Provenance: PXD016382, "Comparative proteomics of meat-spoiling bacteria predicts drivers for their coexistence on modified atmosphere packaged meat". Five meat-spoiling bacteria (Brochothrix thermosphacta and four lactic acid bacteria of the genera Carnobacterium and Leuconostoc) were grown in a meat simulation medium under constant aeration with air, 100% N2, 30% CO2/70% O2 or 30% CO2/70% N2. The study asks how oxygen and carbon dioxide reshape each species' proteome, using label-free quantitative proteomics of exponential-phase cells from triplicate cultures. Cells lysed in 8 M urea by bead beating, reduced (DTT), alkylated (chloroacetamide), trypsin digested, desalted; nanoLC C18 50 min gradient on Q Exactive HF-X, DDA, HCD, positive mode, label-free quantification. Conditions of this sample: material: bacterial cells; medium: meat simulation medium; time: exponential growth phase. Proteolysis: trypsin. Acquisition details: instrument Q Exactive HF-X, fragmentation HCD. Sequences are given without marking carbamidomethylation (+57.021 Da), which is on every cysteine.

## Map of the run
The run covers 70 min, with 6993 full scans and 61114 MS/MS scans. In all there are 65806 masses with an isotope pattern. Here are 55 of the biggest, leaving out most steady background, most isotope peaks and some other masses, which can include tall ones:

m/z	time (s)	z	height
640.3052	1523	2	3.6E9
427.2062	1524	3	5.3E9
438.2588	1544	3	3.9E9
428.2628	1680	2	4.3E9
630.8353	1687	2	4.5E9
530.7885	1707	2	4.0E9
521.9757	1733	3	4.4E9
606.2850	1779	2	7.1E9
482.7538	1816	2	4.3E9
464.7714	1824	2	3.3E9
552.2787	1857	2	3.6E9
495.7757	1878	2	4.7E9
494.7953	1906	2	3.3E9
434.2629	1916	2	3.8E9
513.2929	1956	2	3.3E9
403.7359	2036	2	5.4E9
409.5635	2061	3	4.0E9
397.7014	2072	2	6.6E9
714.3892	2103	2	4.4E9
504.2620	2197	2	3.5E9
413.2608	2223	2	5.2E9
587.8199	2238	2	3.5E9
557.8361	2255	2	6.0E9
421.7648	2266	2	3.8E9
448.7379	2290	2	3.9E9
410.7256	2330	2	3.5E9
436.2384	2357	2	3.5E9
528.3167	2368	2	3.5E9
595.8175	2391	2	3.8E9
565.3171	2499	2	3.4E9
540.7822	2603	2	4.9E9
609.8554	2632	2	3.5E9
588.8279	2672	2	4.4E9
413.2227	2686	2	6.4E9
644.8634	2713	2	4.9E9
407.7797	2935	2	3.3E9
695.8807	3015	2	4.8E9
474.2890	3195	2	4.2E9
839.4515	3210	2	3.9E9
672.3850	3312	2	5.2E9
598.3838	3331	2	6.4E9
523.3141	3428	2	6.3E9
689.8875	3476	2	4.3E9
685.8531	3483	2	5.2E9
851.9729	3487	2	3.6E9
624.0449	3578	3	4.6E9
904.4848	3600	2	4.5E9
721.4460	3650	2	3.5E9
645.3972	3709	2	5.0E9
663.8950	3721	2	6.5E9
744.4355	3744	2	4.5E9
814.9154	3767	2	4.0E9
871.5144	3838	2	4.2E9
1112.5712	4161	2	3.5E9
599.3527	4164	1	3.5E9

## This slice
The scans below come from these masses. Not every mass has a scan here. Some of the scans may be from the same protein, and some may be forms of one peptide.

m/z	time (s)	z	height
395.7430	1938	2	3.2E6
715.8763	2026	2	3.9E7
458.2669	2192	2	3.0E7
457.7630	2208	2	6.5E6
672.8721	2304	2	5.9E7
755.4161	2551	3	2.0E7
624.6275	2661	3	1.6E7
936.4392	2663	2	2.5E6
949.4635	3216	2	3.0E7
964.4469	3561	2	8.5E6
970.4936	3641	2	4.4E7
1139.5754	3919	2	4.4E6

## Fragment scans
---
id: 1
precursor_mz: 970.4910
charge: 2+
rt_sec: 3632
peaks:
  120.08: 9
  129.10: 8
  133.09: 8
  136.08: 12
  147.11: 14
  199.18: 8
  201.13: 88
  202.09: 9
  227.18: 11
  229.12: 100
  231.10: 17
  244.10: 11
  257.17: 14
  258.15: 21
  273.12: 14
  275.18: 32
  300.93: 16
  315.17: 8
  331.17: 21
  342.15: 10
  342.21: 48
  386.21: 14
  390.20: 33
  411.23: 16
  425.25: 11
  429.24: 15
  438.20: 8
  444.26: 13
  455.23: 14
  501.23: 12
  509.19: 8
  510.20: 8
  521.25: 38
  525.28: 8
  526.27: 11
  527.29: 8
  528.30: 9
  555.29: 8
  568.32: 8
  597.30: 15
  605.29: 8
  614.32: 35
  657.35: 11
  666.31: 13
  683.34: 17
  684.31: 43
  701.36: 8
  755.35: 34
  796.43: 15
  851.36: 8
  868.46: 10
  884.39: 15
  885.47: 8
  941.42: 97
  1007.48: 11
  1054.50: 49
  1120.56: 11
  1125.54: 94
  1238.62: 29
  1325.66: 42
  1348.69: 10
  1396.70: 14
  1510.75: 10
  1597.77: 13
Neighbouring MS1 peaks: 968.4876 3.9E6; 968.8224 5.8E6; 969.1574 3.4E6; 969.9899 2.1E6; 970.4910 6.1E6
Peptide: DILSNASIALGEAYMDQK selected as M+1
Confidence: 99%
Source protein: Class I SAM-dependent methyltransferase (CKN69_03590, A0A2R7ZTL5)
Peak assignments: 147.11: y1; 275.18: y2; 390.20: y3; 521.25: y4; 684.31: y5; 755.35: y6; 884.39: y7; 941.42: y8; 1054.50: y9; 1125.54: y10; 1238.62: y11; 1325.66: y12; 1396.70: y13; 1510.75: y14; 1597.77: y15; 229.12: b2; 342.21: b3; 429.24: b4; 614.32: b6; 701.36: b7; 129.10: y1-H2O; 257.17: y2-H2O; 258.15: y2-NH3; 411.23: b4-H2O; 525.28: b5-H2O; 597.30: b6-NH3; 683.34: b7-H2O; 796.43: b8-H2O; 868.46: b9-NH3; 201.13: a2; 199.18: int. IL-CO; 202.09: int. SN; 227.18: int. IL; 244.10: int. DQ; 273.12: int. SNA; 315.17: int. LSN; 386.21: int. LSNA; 136.08: immonium Y

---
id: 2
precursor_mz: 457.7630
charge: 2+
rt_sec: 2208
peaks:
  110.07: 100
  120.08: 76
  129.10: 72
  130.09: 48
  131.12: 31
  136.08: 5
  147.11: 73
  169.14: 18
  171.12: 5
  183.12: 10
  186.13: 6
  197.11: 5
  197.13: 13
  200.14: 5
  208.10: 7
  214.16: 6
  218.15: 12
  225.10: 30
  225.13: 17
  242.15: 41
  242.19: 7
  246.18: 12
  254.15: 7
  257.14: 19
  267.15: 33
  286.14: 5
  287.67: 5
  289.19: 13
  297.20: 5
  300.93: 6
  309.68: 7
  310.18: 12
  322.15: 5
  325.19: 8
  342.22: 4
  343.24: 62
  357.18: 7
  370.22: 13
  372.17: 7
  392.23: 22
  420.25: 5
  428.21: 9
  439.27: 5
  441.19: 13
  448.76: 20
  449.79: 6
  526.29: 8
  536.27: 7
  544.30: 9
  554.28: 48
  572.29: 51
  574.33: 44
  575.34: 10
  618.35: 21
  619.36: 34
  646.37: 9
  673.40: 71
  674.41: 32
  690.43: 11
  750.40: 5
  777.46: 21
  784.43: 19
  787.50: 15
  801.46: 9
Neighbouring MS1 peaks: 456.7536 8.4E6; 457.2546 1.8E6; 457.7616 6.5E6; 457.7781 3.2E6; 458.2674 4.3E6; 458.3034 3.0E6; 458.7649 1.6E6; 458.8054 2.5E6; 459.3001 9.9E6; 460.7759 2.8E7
Peptide: HSFSIPVK
Confidence: 99%
Source protein: Class I SAM-dependent methyltransferase (CKN69_03590, A0A2R7ZTL5)
Peak assignments: 147.11: y1; 246.18: y2; 343.24: y3; 690.43: y6; 777.46: y7; 225.10: b2; 572.29: b5; 129.10: y1-H2O; 130.09: y1-NH3; 673.40: y6-NH3; 441.19: b4-H2O; 554.28: b5-H2O; 750.40: b7-H2O; 197.11: a2; 544.30: a5; 448.76: precursor-H2O 2+; 169.14: int. PV-CO; 197.13: int. PV; 322.15: int. SFS; 110.07: immonium H; 120.08: immonium F

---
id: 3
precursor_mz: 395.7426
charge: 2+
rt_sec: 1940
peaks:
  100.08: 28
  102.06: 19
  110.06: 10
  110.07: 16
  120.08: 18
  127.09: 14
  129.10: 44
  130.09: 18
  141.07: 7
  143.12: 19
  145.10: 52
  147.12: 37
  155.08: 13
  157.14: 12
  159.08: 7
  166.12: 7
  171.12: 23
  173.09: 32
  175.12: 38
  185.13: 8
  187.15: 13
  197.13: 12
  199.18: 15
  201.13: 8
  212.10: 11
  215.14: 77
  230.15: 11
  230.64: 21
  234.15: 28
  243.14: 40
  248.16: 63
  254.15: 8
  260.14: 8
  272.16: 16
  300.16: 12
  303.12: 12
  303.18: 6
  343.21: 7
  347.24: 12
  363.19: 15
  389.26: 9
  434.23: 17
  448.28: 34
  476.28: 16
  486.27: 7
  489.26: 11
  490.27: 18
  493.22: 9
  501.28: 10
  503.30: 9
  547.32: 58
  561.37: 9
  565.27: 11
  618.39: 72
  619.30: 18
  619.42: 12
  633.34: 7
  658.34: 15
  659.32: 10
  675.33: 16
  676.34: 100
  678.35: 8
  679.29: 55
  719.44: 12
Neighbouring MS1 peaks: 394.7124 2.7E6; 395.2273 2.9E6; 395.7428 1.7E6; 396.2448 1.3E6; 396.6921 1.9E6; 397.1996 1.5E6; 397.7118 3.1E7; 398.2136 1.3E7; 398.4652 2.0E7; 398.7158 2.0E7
Peptide: ATGITLSK
Confidence: 95%
Source protein: Class I SAM-dependent methyltransferase (CKN69_03590, A0A2R7ZTL5)
Peak assignments: 147.12: y1; 234.15: y2; 347.24: y3; 448.28: y4; 561.37: y5; 618.39: y6; 719.44: y7; 173.09: b2; 343.21: b4; 129.10: y1-H2O; 130.09: y1-NH3; 155.08: b2-H2O; 212.10: b3-H2O; 145.10: a2; 254.15: int. TGI-H2O; 272.16: int. TGI

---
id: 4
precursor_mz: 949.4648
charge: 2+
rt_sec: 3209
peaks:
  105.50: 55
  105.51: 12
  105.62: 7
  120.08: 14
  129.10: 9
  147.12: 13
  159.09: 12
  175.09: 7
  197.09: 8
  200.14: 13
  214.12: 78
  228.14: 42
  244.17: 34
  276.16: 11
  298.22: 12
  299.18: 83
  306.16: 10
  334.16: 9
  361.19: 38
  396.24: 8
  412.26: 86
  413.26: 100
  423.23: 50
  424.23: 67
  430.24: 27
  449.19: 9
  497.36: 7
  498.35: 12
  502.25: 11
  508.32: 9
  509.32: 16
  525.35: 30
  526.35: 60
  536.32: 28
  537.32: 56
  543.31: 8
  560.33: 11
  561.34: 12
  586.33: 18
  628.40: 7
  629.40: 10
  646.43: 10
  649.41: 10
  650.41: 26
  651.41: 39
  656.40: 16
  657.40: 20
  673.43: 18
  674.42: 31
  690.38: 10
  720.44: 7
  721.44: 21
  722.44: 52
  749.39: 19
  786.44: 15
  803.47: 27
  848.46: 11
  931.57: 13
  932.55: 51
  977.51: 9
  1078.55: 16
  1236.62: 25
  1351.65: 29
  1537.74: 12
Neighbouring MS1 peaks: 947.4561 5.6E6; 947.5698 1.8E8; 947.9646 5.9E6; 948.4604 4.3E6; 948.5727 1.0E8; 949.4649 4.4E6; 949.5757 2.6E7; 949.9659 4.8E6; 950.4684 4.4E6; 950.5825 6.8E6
Peptide: VNFWDGTTEVYGVGEPK
Confidence: 99%
Source protein: Class I SAM-dependent methyltransferase (CKN69_03590, A0A2R7ZTL5)
Peak assignments: 147.12: y1; 244.17: y2; 430.24: y4; 586.33: y6; 749.39: y7; 848.46: y8; 977.51: y9; 1078.55: y10; 1236.62: y12; 1351.65: y13; 1537.74: y14; 214.12: b2; 361.19: b3; 129.10: y1-H2O; 197.09: b2-NH3; 449.19: int. FWD; 120.08: immonium F; 159.09: immonium W

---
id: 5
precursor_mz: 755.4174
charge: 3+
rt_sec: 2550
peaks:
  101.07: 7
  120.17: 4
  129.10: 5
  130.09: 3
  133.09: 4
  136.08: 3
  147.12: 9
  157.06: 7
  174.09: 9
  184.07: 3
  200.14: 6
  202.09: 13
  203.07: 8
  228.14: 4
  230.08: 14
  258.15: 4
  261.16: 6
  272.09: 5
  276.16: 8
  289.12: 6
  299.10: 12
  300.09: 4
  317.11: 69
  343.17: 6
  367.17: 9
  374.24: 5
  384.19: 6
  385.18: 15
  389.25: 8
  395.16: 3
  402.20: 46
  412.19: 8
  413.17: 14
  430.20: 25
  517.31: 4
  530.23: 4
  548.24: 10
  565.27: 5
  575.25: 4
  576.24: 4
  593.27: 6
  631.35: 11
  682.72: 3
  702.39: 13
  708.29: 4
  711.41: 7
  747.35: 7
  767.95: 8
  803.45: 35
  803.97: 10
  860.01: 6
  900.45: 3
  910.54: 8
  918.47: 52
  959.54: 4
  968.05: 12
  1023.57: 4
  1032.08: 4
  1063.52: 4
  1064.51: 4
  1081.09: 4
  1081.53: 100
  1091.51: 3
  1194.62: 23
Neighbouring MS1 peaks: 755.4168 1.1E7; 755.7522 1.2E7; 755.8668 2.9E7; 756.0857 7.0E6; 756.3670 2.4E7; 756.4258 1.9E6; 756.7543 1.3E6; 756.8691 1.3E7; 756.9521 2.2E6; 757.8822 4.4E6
Peptide: NSQDTLAIAQQNKVEHILNK
Confidence: 99%
Source protein: Class I SAM-dependent methyltransferase (CKN69_03590, A0A2R7ZTL5)
Peak assignments: 147.12: y1; 261.16: y2; 374.24: y3; 711.41: y12 2+; 767.95: y13 2+; 860.01: y15 2+; 910.54: y16 2+; 968.05: y17 2+; 1032.08: y18 2+; 202.09: b2; 129.10: y1-H2O; 130.09: y1-NH3; 959.54: y17-NH3 2+; 1023.57: y18-NH3 2+; 184.07: b2-H2O; 174.09: a2; 101.07: immonium Q

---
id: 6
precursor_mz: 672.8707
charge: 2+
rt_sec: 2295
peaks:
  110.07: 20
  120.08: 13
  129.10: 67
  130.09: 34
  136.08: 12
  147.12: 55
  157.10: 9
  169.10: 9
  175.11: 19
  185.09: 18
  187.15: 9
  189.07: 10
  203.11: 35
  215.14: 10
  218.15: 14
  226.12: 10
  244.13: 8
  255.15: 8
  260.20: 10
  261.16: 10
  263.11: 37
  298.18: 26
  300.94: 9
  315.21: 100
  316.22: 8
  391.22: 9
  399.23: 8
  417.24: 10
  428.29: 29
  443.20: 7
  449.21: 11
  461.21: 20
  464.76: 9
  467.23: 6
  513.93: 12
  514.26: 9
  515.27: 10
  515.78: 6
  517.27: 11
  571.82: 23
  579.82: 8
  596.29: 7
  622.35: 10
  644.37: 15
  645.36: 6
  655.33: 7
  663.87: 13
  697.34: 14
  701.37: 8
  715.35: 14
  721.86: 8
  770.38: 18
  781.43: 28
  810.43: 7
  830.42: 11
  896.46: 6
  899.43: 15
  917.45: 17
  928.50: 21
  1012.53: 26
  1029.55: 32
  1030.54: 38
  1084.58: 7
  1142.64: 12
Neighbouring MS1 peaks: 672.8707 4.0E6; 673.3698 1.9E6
Peptide: TTITFHESIPAK
Confidence: 99%
Source protein: Class I SAM-dependent methyltransferase (CKN69_03590, A0A2R7ZTL5)
Peak assignments: 147.12: y1; 218.15: y2; 315.21: y3; 428.29: y4; 644.37: y6; 781.43: y7; 391.22: y7 2+; 928.50: y8; 464.76: y8 2+; 1029.55: y9; 1142.64: y10; 571.82: y10 2+; 622.35: y11 2+; 203.11: b2; 417.24: b4; 701.37: b6; 830.42: b7; 917.45: b8; 1030.54: b9; 129.10: y1-H2O; 130.09: y1-NH3; 185.09: b2-H2O; 298.18: b3-H2O; 399.23: b4-H2O; 899.43: b8-H2O; 1012.53: b9-H2O; 175.11: a2; 663.87: precursor-H2O 2+; 169.10: int. PA; 187.15: int. TI-CO; 215.14: int. TI; 467.23: int. HESI; 110.07: immonium H; 120.08: immonium F

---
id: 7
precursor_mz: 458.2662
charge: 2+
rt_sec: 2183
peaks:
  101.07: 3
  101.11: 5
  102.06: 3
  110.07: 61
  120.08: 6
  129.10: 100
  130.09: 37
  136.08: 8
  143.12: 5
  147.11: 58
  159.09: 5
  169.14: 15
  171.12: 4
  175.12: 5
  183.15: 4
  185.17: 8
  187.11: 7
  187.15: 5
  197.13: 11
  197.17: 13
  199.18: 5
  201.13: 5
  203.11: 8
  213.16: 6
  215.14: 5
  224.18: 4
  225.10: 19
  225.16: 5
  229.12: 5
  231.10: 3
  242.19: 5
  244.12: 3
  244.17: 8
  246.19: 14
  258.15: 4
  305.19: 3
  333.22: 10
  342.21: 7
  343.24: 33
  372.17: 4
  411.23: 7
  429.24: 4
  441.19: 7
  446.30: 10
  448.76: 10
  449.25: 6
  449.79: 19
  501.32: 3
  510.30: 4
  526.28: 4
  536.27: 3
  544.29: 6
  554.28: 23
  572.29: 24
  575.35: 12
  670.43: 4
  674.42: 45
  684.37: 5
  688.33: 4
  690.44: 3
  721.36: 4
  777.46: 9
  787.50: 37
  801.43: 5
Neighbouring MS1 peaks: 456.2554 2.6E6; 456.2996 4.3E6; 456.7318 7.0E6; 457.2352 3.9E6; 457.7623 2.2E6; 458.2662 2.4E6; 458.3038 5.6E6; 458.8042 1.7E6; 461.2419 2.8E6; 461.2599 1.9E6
Peptide: HSFSIPVK selected as M+1
Confidence: 99%
Source protein: Class I SAM-dependent methyltransferase (CKN69_03590, A0A2R7ZTL5)
Peak assignments: 147.11: y1; 246.19: y2; 343.24: y3; 777.46: y7; 225.10: b2; 372.17: b3; 572.29: b5; 129.10: y1-H2O; 130.09: y1-NH3; 554.28: b5-H2O; 544.29: a5; 448.76: precursor-H2O 2+; 449.25: precursor-NH3 2+; 101.11: immonium K; 110.07: immonium H; 120.08: immonium F

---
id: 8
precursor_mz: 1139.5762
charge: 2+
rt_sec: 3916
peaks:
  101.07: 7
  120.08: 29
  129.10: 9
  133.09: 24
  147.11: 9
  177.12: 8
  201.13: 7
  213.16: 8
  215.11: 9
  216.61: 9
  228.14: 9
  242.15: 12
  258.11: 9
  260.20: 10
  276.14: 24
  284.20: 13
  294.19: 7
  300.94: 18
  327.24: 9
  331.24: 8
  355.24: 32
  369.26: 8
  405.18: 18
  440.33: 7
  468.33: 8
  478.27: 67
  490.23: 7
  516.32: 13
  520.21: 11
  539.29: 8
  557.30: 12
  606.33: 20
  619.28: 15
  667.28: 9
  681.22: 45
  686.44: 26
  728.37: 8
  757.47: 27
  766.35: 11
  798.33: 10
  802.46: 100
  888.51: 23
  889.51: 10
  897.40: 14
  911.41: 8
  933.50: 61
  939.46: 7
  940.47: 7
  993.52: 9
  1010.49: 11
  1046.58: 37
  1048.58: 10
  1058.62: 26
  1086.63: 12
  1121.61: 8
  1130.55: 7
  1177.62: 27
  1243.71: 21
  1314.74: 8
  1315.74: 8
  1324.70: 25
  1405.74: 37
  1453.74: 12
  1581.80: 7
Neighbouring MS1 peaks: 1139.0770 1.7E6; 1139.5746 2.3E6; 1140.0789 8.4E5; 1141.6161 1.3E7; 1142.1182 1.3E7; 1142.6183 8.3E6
Peptide: not identified

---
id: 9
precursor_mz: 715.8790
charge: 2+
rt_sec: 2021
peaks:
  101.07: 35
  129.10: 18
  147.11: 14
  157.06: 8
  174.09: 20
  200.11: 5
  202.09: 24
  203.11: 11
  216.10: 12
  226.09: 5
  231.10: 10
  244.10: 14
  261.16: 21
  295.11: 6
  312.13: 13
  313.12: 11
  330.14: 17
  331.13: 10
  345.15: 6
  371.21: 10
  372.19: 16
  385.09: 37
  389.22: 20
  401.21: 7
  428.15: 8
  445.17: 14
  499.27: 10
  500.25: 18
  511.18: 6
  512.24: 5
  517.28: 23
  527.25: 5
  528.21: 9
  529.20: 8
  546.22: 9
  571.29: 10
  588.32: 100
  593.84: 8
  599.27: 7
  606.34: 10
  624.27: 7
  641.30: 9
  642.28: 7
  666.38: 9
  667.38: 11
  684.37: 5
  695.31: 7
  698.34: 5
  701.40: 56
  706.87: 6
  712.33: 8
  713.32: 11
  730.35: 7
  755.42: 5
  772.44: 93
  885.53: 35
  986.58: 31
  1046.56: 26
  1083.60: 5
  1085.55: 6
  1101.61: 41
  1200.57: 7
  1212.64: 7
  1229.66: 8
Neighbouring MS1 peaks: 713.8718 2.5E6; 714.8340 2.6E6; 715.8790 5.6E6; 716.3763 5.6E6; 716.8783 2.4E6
Compared with scan 5, the neutral mass is about 833.49 Da lighter. Shared peaks include that scan's b2, y1 and y2.
Peptide: NSQDTLAIAQQNK
Confidence: 99%
Source protein: Class I SAM-dependent methyltransferase (CKN69_03590, A0A2R7ZTL5)
Peak assignments: 147.11: y1; 261.16: y2; 389.22: y3; 517.28: y4; 588.32: y5; 701.40: y6; 772.44: y7; 885.53: y8; 986.58: y9; 1101.61: y10; 1229.66: y11; 202.09: b2; 330.14: b3; 445.17: b4; 546.22: b5; 730.35: b7; 129.10: y1-H2O; 371.21: y3-H2O; 372.19: y3-NH3; 499.27: y4-H2O; 500.25: y4-NH3; 571.29: y5-NH3; 684.37: y6-NH3; 755.42: y7-NH3; 1083.60: y10-H2O; 1212.64: y11-NH3; 606.34: y11-H2O 2+; 313.12: b3-NH3; 428.15: b4-NH3; 528.21: b5-H2O; 529.20: b5-NH3; 641.30: b6-H2O; 642.28: b6-NH3; 712.33: b7-H2O; 713.32: b7-NH3; 174.09: a2; 706.87: precursor-H2O 2+; 200.11: int. AQ; 216.10: int. SQ; 244.10: int. QD; 331.13: int. SQD; 345.15: int. QDT; 401.21: int. DTLA; 101.07: immonium Q

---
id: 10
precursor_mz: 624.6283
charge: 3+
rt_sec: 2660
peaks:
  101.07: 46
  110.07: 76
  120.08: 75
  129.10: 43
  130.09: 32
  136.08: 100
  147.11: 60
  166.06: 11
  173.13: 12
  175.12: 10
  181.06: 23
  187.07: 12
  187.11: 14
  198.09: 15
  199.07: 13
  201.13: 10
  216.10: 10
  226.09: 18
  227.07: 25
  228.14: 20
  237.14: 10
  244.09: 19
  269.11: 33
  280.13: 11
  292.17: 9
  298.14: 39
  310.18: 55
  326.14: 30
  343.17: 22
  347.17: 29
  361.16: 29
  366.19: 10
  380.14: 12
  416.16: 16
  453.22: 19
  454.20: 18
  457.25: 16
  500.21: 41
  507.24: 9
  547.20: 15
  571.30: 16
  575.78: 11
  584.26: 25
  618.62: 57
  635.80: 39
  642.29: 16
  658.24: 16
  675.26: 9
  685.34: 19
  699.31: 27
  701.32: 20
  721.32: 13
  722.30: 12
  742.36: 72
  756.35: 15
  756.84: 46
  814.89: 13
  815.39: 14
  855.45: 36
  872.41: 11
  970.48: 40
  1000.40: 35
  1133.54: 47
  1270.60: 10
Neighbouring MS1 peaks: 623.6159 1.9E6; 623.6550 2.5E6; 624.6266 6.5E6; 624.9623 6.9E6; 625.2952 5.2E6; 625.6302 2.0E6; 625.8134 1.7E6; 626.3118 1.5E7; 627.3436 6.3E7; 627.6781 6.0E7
Peptide: QDVQMHYDLGNNFYK
Confidence: 99%
Source protein: Class I SAM-dependent methyltransferase (CKN69_03590, A0A2R7ZTL5)
Peak assignments: 147.11: y1; 310.18: y2; 457.25: y3; 571.30: y4; 685.34: y5; 742.36: y6; 855.45: y7; 970.48: y8; 1133.54: y9; 1270.60: y10; 635.80: y10 2+; 701.32: y11 2+; 814.89: y13 2+; 872.41: y14 2+; 244.09: b2; 343.17: b3; 129.10: y1-H2O; 130.09: y1-NH3; 292.17: y2-H2O; 756.35: y12-H2O 2+; 756.84: y12-NH3 2+; 226.09: b2-H2O; 227.07: b2-NH3; 326.14: b3-NH3; 453.22: b4-H2O; 454.20: b4-NH3; 584.26: b5-H2O; 721.32: b6-H2O; 722.30: b6-NH3; 361.16: b6-H2O 2+; 1000.40: b8-NH3; 500.21: b8-H2O 2+; 642.29: b11-H2O 2+; 699.31: b12-H2O 2+; 101.07: a1; 216.10: a2; 618.62: precursor-H2O 3+; 228.14: int. VQ; 269.11: int. MH; 416.16: int. HYD; 547.20: int. MHYD; 110.07: immonium H; 120.08: immonium F; 136.08: immonium Y; 815.39: y13 2+ isotope

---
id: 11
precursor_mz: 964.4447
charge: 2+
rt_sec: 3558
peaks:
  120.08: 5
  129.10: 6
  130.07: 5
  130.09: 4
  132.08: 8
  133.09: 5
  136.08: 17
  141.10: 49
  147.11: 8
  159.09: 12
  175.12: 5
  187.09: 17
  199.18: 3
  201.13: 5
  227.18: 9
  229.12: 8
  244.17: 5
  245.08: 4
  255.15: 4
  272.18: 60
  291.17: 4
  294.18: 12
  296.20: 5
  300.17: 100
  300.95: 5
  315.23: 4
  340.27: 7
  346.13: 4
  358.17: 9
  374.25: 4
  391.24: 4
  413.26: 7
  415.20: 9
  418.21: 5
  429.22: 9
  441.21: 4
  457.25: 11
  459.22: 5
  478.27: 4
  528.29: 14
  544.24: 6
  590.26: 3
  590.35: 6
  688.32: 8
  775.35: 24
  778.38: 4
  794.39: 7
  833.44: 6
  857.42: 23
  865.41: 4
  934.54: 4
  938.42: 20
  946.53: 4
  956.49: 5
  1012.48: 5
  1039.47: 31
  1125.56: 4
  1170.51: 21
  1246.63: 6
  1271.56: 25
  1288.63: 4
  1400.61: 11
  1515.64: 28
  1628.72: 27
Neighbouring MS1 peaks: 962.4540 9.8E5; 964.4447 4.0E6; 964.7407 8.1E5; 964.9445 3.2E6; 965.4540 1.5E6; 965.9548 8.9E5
Peptide: LWLDETMTYSCAYFK
Confidence: 99%
Source protein: Class I SAM-dependent methyltransferase (CKN69_03590, A0A2R7ZTL5)
Peak assignments: 147.11: y1; 294.18: y2; 457.25: y3; 688.32: y5; 775.35: y6; 938.42: y7; 1039.47: y8; 1170.51: y9; 1271.56: y10; 1515.64: y12; 1628.72: y13; 300.17: b2; 413.26: b3; 528.29: b4; 1400.61: b11; 129.10: y1-H2O; 130.09: y1-NH3; 272.18: a2; 201.13: int. LD-CO; 229.12: int. LD; 245.08: int. DE; 346.13: int. DET; 358.17: int. LDE; 415.20: int. WLD; 459.22: int. LDET; 120.08: immonium F; 136.08: immonium Y; 159.09: immonium W

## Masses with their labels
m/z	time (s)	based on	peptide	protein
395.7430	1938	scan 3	ATGITLSK	Class I SAM-dependent methyltransferase (A0A2R7ZTL5)
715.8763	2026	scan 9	NSQDTLAIAQQNK	Class I SAM-dependent methyltransferase (A0A2R7ZTL5)
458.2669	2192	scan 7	HSFSIPVK selected as M+1	Class I SAM-dependent methyltransferase (A0A2R7ZTL5)
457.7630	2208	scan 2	HSFSIPVK	Class I SAM-dependent methyltransferase (A0A2R7ZTL5)
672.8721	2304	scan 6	TTITFHESIPAK	Class I SAM-dependent methyltransferase (A0A2R7ZTL5)
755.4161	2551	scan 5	NSQDTLAIAQQNKVEHILNK	Class I SAM-dependent methyltransferase (A0A2R7ZTL5)
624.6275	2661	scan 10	QDVQMHYDLGNNFYK	Class I SAM-dependent methyltransferase (A0A2R7ZTL5)
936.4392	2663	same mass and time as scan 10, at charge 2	QDVQMHYDLGNNFYK	Class I SAM-dependent methyltransferase (A0A2R7ZTL5)
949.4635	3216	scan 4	VNFWDGTTEVYGVGEPK	Class I SAM-dependent methyltransferase (A0A2R7ZTL5)
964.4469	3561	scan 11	LWLDETMTYSCAYFK	Class I SAM-dependent methyltransferase (A0A2R7ZTL5)
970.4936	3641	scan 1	DILSNASIALGEAYMDQK selected as M+1	Class I SAM-dependent methyltransferase (A0A2R7ZTL5)
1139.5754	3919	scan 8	not assigned	-

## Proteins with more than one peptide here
- Scans 1, 2, 3, 4, 5, 6, 7, 9, 10 and 11: 9 peptides of Class I SAM-dependent methyltransferase (CKN69_03590, A0A2R7ZTL5). These scans cover residues 13-67, 110-159 and 190-197 of its 389 residues.